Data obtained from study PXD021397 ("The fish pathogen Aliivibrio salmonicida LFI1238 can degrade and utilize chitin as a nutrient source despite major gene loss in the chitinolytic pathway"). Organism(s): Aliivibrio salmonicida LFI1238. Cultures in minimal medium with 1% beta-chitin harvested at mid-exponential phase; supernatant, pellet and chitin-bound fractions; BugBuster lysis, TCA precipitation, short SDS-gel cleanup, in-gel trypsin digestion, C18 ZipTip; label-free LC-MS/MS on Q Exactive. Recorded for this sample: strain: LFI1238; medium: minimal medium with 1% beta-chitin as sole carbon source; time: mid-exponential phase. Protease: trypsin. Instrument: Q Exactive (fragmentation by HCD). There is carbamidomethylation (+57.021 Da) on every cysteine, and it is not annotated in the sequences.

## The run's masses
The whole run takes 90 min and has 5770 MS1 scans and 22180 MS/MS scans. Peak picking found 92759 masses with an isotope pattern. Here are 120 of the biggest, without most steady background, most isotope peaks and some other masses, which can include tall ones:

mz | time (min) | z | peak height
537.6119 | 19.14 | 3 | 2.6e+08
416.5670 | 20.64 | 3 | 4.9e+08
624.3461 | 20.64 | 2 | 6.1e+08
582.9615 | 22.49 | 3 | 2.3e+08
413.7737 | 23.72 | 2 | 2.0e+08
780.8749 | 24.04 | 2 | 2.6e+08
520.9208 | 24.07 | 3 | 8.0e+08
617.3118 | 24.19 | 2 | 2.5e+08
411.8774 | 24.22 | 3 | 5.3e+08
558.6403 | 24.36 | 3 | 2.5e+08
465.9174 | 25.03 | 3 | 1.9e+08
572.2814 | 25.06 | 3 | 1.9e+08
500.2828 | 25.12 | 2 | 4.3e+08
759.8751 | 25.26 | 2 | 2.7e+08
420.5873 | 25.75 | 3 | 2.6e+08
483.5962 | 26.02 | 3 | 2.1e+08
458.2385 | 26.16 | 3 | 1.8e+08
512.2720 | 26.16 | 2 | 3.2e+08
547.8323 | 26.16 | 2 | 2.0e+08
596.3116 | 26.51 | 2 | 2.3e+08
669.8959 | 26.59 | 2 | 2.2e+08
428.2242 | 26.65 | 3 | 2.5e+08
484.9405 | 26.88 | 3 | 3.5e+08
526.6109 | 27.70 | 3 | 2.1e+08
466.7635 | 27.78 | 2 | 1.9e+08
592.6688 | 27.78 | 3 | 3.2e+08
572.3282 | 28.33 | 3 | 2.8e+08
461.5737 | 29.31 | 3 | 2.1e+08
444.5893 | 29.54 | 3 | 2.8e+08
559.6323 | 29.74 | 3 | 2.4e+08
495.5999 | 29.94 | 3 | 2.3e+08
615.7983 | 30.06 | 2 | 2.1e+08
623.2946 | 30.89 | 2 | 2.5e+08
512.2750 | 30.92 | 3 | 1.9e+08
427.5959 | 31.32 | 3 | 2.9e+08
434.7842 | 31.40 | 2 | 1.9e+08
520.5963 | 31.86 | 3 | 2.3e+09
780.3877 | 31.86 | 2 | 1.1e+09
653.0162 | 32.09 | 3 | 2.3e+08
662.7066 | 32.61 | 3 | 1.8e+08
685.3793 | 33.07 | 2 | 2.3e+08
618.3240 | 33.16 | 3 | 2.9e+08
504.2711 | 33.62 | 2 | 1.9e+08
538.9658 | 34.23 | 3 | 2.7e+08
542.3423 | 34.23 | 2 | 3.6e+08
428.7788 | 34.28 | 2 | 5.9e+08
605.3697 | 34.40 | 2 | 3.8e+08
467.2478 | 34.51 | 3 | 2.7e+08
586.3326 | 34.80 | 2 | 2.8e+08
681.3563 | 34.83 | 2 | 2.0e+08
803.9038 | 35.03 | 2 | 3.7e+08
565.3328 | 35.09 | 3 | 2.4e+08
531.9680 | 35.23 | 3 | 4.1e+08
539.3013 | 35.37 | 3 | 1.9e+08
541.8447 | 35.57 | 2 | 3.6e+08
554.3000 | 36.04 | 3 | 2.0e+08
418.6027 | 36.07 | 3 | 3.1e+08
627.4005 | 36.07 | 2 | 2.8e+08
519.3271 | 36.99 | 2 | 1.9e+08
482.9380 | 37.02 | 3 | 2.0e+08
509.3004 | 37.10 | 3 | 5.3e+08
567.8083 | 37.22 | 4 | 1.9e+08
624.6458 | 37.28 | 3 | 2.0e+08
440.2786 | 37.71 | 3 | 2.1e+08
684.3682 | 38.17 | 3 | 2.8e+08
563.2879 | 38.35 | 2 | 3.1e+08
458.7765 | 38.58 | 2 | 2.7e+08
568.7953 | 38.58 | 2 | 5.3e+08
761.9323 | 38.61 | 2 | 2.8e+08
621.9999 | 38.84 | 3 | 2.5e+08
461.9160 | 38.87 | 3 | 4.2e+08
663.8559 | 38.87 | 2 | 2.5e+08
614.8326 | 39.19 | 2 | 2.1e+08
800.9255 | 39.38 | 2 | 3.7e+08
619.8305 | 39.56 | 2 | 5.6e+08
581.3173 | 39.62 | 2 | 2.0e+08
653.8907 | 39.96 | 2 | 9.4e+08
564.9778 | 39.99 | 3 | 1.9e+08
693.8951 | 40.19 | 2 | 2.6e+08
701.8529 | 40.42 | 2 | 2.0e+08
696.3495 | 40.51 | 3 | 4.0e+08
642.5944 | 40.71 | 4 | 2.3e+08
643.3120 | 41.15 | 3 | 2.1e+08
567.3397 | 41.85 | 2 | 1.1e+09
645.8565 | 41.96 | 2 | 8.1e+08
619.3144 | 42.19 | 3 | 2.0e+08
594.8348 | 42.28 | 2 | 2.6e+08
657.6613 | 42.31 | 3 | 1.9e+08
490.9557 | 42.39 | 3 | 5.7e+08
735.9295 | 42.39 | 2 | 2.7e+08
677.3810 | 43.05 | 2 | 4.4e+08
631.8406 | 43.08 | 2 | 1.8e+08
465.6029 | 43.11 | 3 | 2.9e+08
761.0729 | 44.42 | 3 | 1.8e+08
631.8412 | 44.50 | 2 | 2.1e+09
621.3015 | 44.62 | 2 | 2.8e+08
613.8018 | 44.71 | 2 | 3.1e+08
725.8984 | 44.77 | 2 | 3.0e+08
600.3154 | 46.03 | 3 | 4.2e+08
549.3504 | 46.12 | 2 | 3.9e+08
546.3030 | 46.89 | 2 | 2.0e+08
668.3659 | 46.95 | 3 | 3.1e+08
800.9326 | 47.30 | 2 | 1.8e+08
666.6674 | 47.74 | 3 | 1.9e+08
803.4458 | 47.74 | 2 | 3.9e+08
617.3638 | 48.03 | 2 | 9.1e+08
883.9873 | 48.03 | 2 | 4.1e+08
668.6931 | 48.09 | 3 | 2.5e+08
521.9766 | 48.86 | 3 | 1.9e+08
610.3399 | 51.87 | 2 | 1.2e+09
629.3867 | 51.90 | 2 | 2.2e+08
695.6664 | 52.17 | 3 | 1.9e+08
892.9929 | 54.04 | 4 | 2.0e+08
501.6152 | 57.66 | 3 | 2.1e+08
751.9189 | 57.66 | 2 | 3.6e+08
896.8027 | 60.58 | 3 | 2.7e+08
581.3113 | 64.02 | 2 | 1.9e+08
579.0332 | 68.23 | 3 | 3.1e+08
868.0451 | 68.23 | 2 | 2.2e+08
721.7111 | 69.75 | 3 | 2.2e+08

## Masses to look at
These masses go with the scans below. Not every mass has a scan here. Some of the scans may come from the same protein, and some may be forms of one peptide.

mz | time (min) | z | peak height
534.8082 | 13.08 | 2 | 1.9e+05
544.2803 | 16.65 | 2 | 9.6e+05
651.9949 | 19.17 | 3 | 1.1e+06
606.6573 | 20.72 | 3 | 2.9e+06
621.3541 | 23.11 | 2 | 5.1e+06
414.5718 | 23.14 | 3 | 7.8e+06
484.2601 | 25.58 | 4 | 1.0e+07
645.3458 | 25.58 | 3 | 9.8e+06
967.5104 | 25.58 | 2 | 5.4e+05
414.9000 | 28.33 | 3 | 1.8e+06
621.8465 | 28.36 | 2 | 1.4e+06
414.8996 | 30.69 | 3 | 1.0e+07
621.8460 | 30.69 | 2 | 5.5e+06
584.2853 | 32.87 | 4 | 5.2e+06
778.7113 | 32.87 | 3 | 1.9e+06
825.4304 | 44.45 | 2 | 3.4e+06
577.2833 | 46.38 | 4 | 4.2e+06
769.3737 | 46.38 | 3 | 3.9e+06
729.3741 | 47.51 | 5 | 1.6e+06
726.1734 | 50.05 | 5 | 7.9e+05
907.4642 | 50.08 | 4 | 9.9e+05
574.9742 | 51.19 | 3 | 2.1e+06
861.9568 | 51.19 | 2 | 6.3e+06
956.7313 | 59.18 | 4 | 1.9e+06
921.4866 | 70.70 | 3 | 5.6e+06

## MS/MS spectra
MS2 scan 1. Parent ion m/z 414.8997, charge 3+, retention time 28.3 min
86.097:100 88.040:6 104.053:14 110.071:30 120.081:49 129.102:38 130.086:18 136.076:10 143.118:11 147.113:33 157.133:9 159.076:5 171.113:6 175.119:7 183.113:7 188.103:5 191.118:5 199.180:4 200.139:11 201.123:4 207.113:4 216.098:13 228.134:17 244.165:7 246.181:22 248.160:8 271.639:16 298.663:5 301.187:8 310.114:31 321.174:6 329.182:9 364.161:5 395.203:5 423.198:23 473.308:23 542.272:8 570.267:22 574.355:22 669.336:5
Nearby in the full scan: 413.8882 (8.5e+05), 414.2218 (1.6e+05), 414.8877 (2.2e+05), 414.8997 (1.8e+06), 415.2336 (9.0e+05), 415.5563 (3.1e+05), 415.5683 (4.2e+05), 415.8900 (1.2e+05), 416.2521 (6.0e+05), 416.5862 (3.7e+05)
Putative IDs:
1) N(+0.98)GHLFVTGGIVK | 95%
Protein: Queuine tRNA-ribosyltransferase (tgt, B6EK65)
Marked peaks: y1+ = 147.11, y2+ = 246.18, y5+ = 473.31, y6+ = 574.36, b3+ = 310.11, b4+ = 423.20, b5+ = 570.27, b6+ = 669.34, y1-H2O+ = 129.10, y1-NH3+ = 130.09, a1+ = 88.04, a4+ = 395.20, a5+ = 542.27, GI-CO internal = 143.12, TG internal = 159.08, GI internal = 171.11, VT-H2O internal = 183.11, VT internal = 201.12, TGG internal = 216.10, GGI internal = 228.13, TGGI internal = 329.18, L/I immonium = 86.10, H immonium = 110.07, F immonium = 120.08

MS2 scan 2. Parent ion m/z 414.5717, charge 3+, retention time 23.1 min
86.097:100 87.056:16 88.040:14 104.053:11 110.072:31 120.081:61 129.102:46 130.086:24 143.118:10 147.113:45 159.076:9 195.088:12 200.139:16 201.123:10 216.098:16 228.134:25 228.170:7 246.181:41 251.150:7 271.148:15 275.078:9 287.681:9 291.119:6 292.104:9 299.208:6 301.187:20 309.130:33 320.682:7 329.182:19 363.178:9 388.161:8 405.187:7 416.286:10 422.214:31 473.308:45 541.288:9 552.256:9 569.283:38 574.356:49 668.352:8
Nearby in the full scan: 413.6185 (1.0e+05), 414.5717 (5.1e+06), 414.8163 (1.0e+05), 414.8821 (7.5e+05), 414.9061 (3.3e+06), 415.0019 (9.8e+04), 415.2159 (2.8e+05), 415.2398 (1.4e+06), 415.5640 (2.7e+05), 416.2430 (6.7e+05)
Compared with scan 1, this peptide measures about 0.98 Da lighter. Shared peaks include that scan's y1+, y2+, y5+ and y6+. Moved by the same mass: that scan's b3+ to 309.13, b4+ to 422.21, b5+ to 569.28, b6+ to 668.35.
Putative IDs:
1) NGHLFVTGGIVK | 99%
Protein: Queuine tRNA-ribosyltransferase (tgt, B6EK65)
Marked peaks: y1+ = 147.11, y2+ = 246.18, y4+ = 416.29, y5+ = 473.31, y6+ = 574.36, y6++ = 287.68, b3+ = 309.13, b4+ = 422.21, b5+ = 569.28, b6+ = 668.35, y1-H2O+ = 129.10, y1-NH3+ = 130.09, y2-H2O+ = 228.17, b3-H2O+ = 291.12, b3-NH3+ = 292.10, b4-NH3+ = 405.19, b5-NH3+ = 552.26, a1+ = 87.06, a5+ = 541.29, TG internal = 159.08, GH internal = 195.09, VT internal = 201.12, TGG internal = 216.10, GGI internal = 228.13, HL internal = 251.15, TGGI internal = 329.18, L/I immonium = 86.10, H immonium = 110.07, F immonium = 120.08

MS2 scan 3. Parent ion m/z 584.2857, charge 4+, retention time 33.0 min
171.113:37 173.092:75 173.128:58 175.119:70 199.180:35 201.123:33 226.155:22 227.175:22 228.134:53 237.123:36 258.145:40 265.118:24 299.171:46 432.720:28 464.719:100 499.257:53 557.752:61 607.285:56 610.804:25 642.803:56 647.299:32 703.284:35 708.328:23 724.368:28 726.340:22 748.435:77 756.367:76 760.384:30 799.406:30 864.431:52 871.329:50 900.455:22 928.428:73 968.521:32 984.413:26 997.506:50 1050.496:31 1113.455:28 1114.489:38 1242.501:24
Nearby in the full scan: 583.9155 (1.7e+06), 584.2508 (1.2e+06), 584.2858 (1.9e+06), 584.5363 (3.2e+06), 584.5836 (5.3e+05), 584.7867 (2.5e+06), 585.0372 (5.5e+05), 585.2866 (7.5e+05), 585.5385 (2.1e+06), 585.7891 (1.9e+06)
Putative IDs:
1) IGFDGYAVGGLAVGEPKEDM(+15.99)HR | 90%
Protein: Queuine tRNA-ribosyltransferase (tgt, B6EK65)
Marked peaks: y1+ = 175.12, y5+ = 703.28, y7+ = 928.43, y7++ = 464.72, y9+ = 1114.49, y9++ = 557.75, y10++ = 607.29, y11++ = 642.80, y14++ = 756.37, b2+ = 171.11, y7-CH4SO+ = 864.43, y7-CH4SO++ = 432.72, y9-CH4SO+ = 1050.50, y11-CH4SO++ = 610.80, y14-CH4SO++ = 724.37, AVG internal = 228.13, GGLA internal = 299.17

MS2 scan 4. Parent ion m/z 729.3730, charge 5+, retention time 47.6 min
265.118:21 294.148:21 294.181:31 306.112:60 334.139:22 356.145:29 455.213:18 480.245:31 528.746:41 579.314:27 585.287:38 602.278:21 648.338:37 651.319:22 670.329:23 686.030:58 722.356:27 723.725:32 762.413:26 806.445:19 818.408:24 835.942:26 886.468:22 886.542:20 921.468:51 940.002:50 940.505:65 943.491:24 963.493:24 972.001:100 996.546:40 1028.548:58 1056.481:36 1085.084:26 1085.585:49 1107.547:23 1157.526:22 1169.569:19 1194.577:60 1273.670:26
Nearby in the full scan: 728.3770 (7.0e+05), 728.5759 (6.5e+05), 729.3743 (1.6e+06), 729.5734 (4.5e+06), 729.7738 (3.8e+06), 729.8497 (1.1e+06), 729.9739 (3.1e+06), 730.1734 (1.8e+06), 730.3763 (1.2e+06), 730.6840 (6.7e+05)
Putative IDs:
1) GM(+15.99)TPEEVKDTGAEILLGNTFHLWLRPGQEIM(+15.99)K | 90%
Protein: Queuine tRNA-ribosyltransferase (tgt, B6EK65)
Marked peaks: y2+ = 294.15, y7+ = 818.41, y10+ = 1273.67, y12++ = 762.41, y13++ = 835.94, y14++ = 886.47, y15++ = 943.49, y16++ = 972.00, y16+++ = 648.34, y17++ = 1028.55, y17+++ = 686.03, y18++ = 1085.08, y18+++ = 723.73, b3+ = 306.11, y16-CH4SO++ = 940.00, y16-NH3++ = 963.49, y17-CH4SO++ = 996.55, PEE internal = 356.15, PEEV internal = 455.21, y16-CH4SO++ 13C = 940.51, y18++ 13C = 1085.59
Likely also present: YTSWDQVVADFK, charge 2, m/z 729.85; its peaks: b2+ = 265.12, y2+ = 294.18, y4+ = 480.25, y5+ = 579.31, y7+ = 806.45, y8+ = 921.47, y9+ = 1107.55, y10+ = 1194.58

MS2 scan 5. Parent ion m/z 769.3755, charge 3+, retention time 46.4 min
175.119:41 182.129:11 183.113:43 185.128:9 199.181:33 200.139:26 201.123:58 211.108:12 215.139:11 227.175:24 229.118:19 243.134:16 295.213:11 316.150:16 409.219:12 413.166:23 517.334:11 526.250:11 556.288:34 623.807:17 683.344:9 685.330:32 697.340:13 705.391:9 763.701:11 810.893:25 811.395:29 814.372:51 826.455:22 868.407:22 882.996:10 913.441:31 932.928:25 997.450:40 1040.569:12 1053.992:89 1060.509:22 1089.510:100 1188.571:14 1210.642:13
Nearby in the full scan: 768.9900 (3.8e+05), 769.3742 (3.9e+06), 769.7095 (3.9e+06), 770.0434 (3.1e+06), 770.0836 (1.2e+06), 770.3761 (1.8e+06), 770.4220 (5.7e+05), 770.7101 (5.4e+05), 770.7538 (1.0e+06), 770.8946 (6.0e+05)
Putative IDs:
1) KALEEDRFEQFVEEFYAR | 99%
Protein: Queuine tRNA-ribosyltransferase (tgt, B6EK65)
Marked peaks: y1+ = 175.12, y3+ = 409.22, y4+ = 556.29, y5+ = 685.33, y6+ = 814.37, y7+ = 913.44, y8+ = 1060.51, y9+ = 1188.57, y12++ = 810.89, y13++ = 868.41, y14++ = 932.93, y15++ = 997.45, y16++ = 1053.99, y17++ = 1089.51, b2+ = 200.14, b10++ = 623.81, b11++ = 697.34, b13++ = 811.40, b2-H2O+ = 182.13, b2-NH3+ = 183.11, b3-H2O+ = 295.21, p-NH3+++ = 763.70, AL internal = 185.13, VE-CO internal = 201.12, VE-H2O internal = 211.11, LE-CO internal = 215.14, VE internal = 229.12, LE internal = 243.13

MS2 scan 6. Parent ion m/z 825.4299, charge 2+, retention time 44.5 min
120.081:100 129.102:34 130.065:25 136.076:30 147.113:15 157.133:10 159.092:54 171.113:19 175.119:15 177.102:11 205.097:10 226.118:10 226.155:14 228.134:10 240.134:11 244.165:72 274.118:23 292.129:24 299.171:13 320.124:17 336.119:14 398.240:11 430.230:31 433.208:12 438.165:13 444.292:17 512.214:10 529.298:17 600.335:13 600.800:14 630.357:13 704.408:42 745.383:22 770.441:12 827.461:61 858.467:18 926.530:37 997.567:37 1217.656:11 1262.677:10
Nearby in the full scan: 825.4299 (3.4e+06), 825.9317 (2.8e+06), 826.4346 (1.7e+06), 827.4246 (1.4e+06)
Against scan 3, this peptide measures about 684.27 Da lighter. Shared peaks include scan 3's b2+. Shifted by that mass: scan 3's y7+ to 244.17 (y2+ here), y9+ to 430.23 (y4+ here).
Putative IDs:
1) IGFDGYAVGGLAVGEPK | 99%
Protein: Queuine tRNA-ribosyltransferase (tgt, B6EK65)
Marked peaks: y1+ = 147.11, y2+ = 244.17, y4+ = 430.23, y5+ = 529.30, y6+ = 600.34, y8+ = 770.44, y9+ = 827.46, y10+ = 926.53, y11+ = 997.57, y13+ = 1217.66, b2+ = 171.11, b4+ = 433.21, y1-H2O+ = 129.10, y2-H2O+ = 226.16, GF-CO internal = 177.10, GF internal = 205.10, AVG internal = 228.13, GYA internal = 292.13, GGLA internal = 299.17, GFD internal = 320.12, DGY internal = 336.12, F immonium = 120.08, Y immonium = 136.08

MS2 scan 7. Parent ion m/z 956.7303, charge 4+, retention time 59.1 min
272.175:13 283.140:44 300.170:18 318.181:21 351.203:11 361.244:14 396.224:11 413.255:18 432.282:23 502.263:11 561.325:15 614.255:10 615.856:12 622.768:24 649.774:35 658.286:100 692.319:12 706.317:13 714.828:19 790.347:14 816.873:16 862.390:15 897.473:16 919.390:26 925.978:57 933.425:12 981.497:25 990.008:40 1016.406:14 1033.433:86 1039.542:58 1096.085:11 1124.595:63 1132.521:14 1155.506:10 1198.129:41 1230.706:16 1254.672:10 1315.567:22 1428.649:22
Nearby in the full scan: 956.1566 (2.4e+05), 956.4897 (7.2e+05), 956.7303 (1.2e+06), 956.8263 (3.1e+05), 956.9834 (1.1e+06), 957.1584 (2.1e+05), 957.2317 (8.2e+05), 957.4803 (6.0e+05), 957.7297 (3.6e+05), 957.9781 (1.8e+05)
Putative IDs:
1) NEFDRQENPNALFGIVQGGVYEDLRDVSVEALTK isolated at M+1 | 90%
Protein: Queuine tRNA-ribosyltransferase (tgt, B6EK65)
Marked peaks: y3+ = 361.24, y4+ = 432.28, y5+ = 561.33, y11+ = 1230.71, y11++ = 615.86, y16++ = 897.47, y17++ = 925.98, y18++ = 990.01, y19++ = 1039.54, y20++ = 1096.09, y21++ = 1124.60, y22++ = 1198.13, y23++ = 1254.67, b6+ = 790.35, b7+ = 919.39, b8+ = 1033.43, b10++ = 622.77, b11+ = 1315.57, b11++ = 658.29, b12+ = 1428.65, b12++ = 714.83, b14++ = 816.87, y18-NH3++ = 981.50, b8-NH3+ = 1016.41, b10-NH3++ = 614.26, b11-NH3++ = 649.77, b12-NH3++ = 706.32, PNA internal = 283.14, LFG internal = 318.18, PNAL internal = 396.22

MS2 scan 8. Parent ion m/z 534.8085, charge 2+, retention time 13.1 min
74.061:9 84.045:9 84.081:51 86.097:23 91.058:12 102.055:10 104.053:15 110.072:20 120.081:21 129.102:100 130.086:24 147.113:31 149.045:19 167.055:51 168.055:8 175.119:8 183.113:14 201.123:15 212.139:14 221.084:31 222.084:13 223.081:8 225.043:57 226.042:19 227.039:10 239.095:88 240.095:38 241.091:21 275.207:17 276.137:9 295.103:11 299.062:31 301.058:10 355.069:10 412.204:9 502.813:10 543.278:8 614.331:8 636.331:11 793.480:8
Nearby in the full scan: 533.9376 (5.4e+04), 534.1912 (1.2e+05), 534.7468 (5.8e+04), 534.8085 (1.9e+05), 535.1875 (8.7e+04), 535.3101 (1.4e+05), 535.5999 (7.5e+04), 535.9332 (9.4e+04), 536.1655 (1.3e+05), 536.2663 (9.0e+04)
Putative IDs:
1) M(+15.99)KYELIKK | 90%
Protein: Queuine tRNA-ribosyltransferase (tgt, B6EK65)
Marked peaks: y1+ = 147.11, y2+ = 275.21, y6+ = 793.48, b2+ = 276.14, y1-H2O+ = 129.10, y1-NH3+ = 130.09, b2-CH4SO+ = 212.14, p-CH4SO++ = 502.81, E-H2O immonium = 84.05, K-NH3 immonium = 84.08, L/I immonium = 86.10, E immonium = 102.06, M immonium = 104.05

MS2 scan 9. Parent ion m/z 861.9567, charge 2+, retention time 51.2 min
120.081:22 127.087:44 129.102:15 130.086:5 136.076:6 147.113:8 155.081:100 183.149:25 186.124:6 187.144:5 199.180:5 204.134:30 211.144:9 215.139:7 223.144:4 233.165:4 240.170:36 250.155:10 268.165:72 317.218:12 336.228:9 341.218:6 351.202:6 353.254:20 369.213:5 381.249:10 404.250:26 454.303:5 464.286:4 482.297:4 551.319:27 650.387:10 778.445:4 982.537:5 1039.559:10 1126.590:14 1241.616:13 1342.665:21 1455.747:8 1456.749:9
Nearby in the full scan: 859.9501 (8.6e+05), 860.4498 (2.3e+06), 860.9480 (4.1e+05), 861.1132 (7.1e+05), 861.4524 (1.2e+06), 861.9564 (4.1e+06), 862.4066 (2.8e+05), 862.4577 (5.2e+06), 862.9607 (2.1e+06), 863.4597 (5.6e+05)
Putative IDs:
1) GPILTDSGGFQVFSLGK | 99%
Protein: Queuine tRNA-ribosyltransferase (tgt, B6EK65)
Marked peaks: y1+ = 147.11, y2+ = 204.13, y3+ = 317.22, y4+ = 404.25, y5+ = 551.32, y6+ = 650.39, y7+ = 778.45, y9+ = 982.54, y10+ = 1039.56, y11+ = 1126.59, y12+ = 1241.62, y13+ = 1342.67, y14+ = 1455.75, b2+ = 155.08, b3+ = 268.17, b4+ = 381.25, b5+ = 482.30, y1-H2O+ = 129.10, y1-NH3+ = 130.09, y2-H2O+ = 186.12, b3-H2O+ = 250.16, b5-H2O+ = 464.29, a2+ = 127.09, a3+ = 240.17, a4+ = 353.25, a5+ = 454.30, PI-CO internal = 183.15, LT-CO internal = 187.14, PI internal = 211.14, LT internal = 215.14, F immonium = 120.08, y14+ 13C = 1456.75

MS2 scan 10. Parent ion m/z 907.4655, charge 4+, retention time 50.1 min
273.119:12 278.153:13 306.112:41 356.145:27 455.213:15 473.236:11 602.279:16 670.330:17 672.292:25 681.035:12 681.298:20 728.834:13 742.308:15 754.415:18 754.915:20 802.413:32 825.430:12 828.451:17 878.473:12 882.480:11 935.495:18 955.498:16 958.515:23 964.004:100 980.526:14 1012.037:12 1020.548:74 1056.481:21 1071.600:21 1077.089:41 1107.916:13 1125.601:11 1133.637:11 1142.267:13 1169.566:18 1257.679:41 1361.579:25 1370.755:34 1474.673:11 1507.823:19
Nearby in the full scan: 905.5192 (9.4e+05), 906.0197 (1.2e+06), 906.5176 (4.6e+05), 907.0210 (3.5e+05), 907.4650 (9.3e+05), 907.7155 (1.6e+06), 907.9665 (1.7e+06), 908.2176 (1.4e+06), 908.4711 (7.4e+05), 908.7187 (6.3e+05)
Compared with scan 4, the neutral mass is about 16.00 Da lighter. Shared peaks include that scan's b3+. Shifted by that mass, divided by the ion's charge: scan 4's y2+ to 278.15, y7+ to 802.41, y10+ to 1257.68, y12++ to 754.42, y14++ to 878.47.
Putative IDs:
1) GM(+15.99)TPEEVKDTGAEILLGNTFHLWLRPGQEIMK | 90%
Protein: Queuine tRNA-ribosyltransferase (tgt, B6EK65)
Marked peaks: y2+ = 278.15, y7+ = 802.41, y8+ = 958.52, y9+ = 1071.60, y10+ = 1257.68, y11+ = 1370.76, y12+ = 1507.82, y12++ = 754.42, y14++ = 878.47, y15++ = 935.50, y16++ = 964.00, y17++ = 1020.55, y18++ = 1077.09, y19++ = 1133.64, y29+++ = 1107.92, b3+ = 306.11, b13+ = 1361.58, b13++ = 681.30, b14+ = 1474.67, y16-NH3++ = 955.50, y17-NH3++ = 1012.04, b7-H2O+ = 742.31, b13-H2O++ = 672.29, b14-H2O++ = 728.83, GNT internal = 273.12, PEE internal = 356.15, PEEV internal = 455.21, y12++ 13C = 754.92

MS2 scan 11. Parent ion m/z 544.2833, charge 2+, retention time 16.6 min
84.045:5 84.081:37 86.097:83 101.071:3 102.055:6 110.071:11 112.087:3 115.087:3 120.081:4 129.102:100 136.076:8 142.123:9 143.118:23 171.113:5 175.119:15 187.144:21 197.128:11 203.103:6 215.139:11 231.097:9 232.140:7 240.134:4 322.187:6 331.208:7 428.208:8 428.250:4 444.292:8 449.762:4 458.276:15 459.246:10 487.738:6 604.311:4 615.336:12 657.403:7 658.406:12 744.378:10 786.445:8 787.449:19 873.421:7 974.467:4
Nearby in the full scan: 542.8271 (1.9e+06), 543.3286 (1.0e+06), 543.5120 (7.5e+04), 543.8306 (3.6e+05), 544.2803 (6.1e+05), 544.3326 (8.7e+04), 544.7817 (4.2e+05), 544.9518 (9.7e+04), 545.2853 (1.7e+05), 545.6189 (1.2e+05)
Putative IDs:
1) ITEEGVHFR | 90%
Protein: Queuine tRNA-ribosyltransferase (tgt, B6EK65)
Marked peaks: y1+ = 175.12, y2+ = 322.19, y3+ = 459.25, y5+ = 615.34, y6+ = 744.38, y7+ = 873.42, y8+ = 974.47, y8++ = 487.74, b2+ = 215.14, y7-H2O++ = 428.21, b2-H2O+ = 197.13, a2+ = 187.14, TE-CO internal = 203.10, TE internal = 231.10, E-H2O immonium = 84.05, L/I immonium = 86.10, E immonium = 102.06, H immonium = 110.07, R-NH3 immonium = 112.09, F immonium = 120.08
Likely also present: GLKENVIVGR, charge 2, m/z 542.83; its peaks: b2+ = 171.11, y2+ = 232.14, y3+ = 331.21, b4+ = 428.25, y4+ = 444.29, y6+ = 657.40, y7+ = 786.45

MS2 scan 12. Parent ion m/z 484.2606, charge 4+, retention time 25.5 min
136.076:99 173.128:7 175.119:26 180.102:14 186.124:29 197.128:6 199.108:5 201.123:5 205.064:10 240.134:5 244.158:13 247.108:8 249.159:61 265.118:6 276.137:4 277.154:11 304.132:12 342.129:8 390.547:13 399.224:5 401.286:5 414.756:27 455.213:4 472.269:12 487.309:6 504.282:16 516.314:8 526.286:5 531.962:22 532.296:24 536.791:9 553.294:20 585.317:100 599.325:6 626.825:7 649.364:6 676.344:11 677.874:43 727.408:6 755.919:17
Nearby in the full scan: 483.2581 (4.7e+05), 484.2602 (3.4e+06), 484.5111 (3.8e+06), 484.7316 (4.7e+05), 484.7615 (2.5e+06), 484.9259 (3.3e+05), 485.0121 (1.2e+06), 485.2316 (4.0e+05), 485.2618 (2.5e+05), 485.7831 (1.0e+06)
Putative IDs:
1) YLM(+15.99)GVGKPEDLVEGVRR | 99%
Protein: Queuine tRNA-ribosyltransferase (tgt, B6EK65)
Marked peaks: y1+ = 175.12, y4+ = 487.31, y4++ = 244.16, y7++ = 414.76, y8++ = 472.27, y9++ = 536.79, y10++ = 585.32, y10+++ = 390.55, y11++ = 649.36, y12++ = 677.87, y13++ = 727.41, y14++ = 755.92, y14+++ = 504.28, y15+++ = 553.29, b2+ = 277.15, y5-NH3+ = 599.33, a2+ = 249.16, GK internal = 186.12, M(+15.99)G internal = 205.06, M(+15.99)GV internal = 304.13, PED internal = 342.13, LVEG internal = 399.22, PEDL internal = 455.21, Y immonium = 136.08

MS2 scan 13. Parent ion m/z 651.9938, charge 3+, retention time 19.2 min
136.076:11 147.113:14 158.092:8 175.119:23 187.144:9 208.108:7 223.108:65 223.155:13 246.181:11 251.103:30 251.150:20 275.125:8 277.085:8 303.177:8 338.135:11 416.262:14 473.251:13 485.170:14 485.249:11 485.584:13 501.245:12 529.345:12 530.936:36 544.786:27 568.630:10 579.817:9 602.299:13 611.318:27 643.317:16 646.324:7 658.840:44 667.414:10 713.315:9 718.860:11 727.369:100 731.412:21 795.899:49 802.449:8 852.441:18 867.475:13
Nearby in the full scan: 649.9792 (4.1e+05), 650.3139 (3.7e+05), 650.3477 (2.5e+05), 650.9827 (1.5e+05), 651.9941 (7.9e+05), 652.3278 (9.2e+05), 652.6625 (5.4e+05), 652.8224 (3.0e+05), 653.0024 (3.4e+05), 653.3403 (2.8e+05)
Putative IDs:
1) SYLHHLDRCNEILGAR | 99%
Protein: Queuine tRNA-ribosyltransferase (tgt, B6EK65)
Marked peaks: y1+ = 175.12, y3+ = 303.18, y4+ = 416.26, y5+ = 529.35, y9++ = 544.79, y10++ = 602.30, y11++ = 658.84, y12++ = 727.37, y13++ = 795.90, y13+++ = 530.94, y14++ = 852.44, y14+++ = 568.63, b2+ = 251.10, b4+ = 501.25, b11++ = 713.32, y1-NH3+ = 158.09, y12-NH3++ = 718.86, a2+ = 223.11, a4+ = 473.25, p-NH3+++ = 646.32, LH-CO internal = 223.16, LH internal = 251.15, HH internal = 275.13, Y immonium = 136.08

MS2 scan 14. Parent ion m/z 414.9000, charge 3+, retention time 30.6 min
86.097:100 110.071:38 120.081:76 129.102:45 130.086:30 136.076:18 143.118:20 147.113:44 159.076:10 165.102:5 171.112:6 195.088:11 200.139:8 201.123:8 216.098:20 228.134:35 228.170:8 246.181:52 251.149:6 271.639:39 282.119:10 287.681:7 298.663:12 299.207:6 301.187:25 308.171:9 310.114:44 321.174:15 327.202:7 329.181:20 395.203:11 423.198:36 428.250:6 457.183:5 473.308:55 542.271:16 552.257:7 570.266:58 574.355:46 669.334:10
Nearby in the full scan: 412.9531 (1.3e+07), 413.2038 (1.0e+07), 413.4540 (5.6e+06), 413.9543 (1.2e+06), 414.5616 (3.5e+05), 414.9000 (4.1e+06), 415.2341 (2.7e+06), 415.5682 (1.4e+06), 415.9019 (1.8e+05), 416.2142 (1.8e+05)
Same precursor as scan 1, but 2 min later. Shared peaks include that scan's b3+, b4+, b5+, b6+, y1+, y2+, y5+ and y6+.
Putative IDs:
1) N(+0.98)GHLFVTGGIVK | 98%
Protein: Queuine tRNA-ribosyltransferase (tgt, B6EK65)
Marked peaks: y1+ = 147.11, y2+ = 246.18, y5+ = 473.31, y6+ = 574.36, y6++ = 287.68, b3+ = 310.11, b4+ = 423.20, b5+ = 570.27, b6+ = 669.33, y1-H2O+ = 129.10, y1-NH3+ = 130.09, y2-H2O+ = 228.17, b5-H2O+ = 552.26, a3+ = 282.12, a4+ = 395.20, a5+ = 542.27, GI-CO internal = 143.12, TG internal = 159.08, GI internal = 171.11, GH internal = 195.09, VT internal = 201.12, TGG internal = 216.10, GGI internal = 228.13, HL internal = 251.15, GHL internal = 308.17, GGIV internal = 327.20, TGGI internal = 329.18, L/I immonium = 86.10, H immonium = 110.07, F immonium = 120.08

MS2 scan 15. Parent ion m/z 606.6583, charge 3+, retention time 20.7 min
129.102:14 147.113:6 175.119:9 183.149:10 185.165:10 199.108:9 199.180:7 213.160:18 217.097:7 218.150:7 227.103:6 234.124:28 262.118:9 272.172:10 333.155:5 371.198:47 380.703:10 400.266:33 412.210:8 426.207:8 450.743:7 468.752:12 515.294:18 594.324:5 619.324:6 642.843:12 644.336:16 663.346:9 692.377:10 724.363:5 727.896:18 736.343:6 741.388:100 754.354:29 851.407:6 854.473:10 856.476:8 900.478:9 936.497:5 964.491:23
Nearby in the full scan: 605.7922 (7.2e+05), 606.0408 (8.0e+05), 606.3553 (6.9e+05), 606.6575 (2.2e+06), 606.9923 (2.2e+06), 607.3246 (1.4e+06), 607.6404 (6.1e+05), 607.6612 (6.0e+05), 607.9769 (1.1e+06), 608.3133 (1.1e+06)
Putative IDs:
1) ILEHTCPLLPEDKPR | 99%
Protein: Queuine tRNA-ribosyltransferase (tgt, B6EK65)
Marked peaks: y1+ = 175.12, y2+ = 272.17, y3+ = 400.27, y4+ = 515.29, y5+ = 644.34, y6+ = 741.39, y6++ = 371.20, y7+ = 854.47, y11++ = 663.35, b5+ = 594.32, b6+ = 754.35, b7+ = 851.41, b7++ = 426.21, b8+ = 964.49, y6-NH3+ = 724.36, b6-H2O+ = 736.34, a2+ = 199.18, a8+ = 936.50, PE-CO internal = 199.11, PE internal = 227.10

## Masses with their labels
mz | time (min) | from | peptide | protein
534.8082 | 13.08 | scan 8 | M(+15.99)KYELIKK | tgt
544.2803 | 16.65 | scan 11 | ITEEGVHFR | tgt
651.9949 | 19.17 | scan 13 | SYLHHLDRCNEILGAR | tgt
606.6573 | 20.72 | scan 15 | ILEHTCPLLPEDKPR | tgt
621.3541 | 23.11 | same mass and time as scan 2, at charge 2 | NGHLFVTGGIVK | tgt
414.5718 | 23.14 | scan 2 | NGHLFVTGGIVK | tgt
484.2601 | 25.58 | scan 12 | YLM(+15.99)GVGKPEDLVEGVRR | tgt
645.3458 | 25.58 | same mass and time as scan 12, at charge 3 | YLM(+15.99)GVGKPEDLVEGVRR | tgt
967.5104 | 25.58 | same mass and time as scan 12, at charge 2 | YLM(+15.99)GVGKPEDLVEGVRR | tgt
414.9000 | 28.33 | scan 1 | N(+0.98)GHLFVTGGIVK | tgt
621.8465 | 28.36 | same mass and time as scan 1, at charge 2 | N(+0.98)GHLFVTGGIVK | tgt
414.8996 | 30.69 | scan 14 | N(+0.98)GHLFVTGGIVK | tgt
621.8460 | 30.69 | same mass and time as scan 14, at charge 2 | N(+0.98)GHLFVTGGIVK | tgt
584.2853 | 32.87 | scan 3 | IGFDGYAVGGLAVGEPKEDM(+15.99)HR | tgt
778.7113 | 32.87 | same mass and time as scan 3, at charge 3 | IGFDGYAVGGLAVGEPKEDM(+15.99)HR | tgt
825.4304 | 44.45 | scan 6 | IGFDGYAVGGLAVGEPK | tgt
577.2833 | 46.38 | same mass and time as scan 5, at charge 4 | KALEEDRFEQFVEEFYAR | tgt
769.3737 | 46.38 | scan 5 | KALEEDRFEQFVEEFYAR | tgt
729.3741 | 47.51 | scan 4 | GM(+15.99)TPEEVKDTGAEILLGNTFHLWLRPGQEIM(+15.99)K | tgt
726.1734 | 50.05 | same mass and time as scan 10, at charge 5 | GM(+15.99)TPEEVKDTGAEILLGNTFHLWLRPGQEIMK | tgt
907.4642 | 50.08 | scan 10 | GM(+15.99)TPEEVKDTGAEILLGNTFHLWLRPGQEIMK | tgt
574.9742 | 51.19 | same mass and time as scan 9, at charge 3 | GPILTDSGGFQVFSLGK | tgt
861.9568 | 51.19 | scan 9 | GPILTDSGGFQVFSLGK | tgt
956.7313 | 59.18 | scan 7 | NEFDRQENPNALFGIVQGGVYEDLRDVSVEALTK isolated at M+1 | tgt
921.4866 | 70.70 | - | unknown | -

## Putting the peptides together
- Scans 1, 2, 3, 4, 5, 6, 7, 8, 9, 10, 11, 12, 13, 14 and 15: 12 peptides of Queuine tRNA-ribosyltransferase (tgt, B6EK65). These scans cover residues 1-8, 40-71, 84-100, 104-112, 171-258, 274-285, 313-328 and 347-364 of its 375 residues.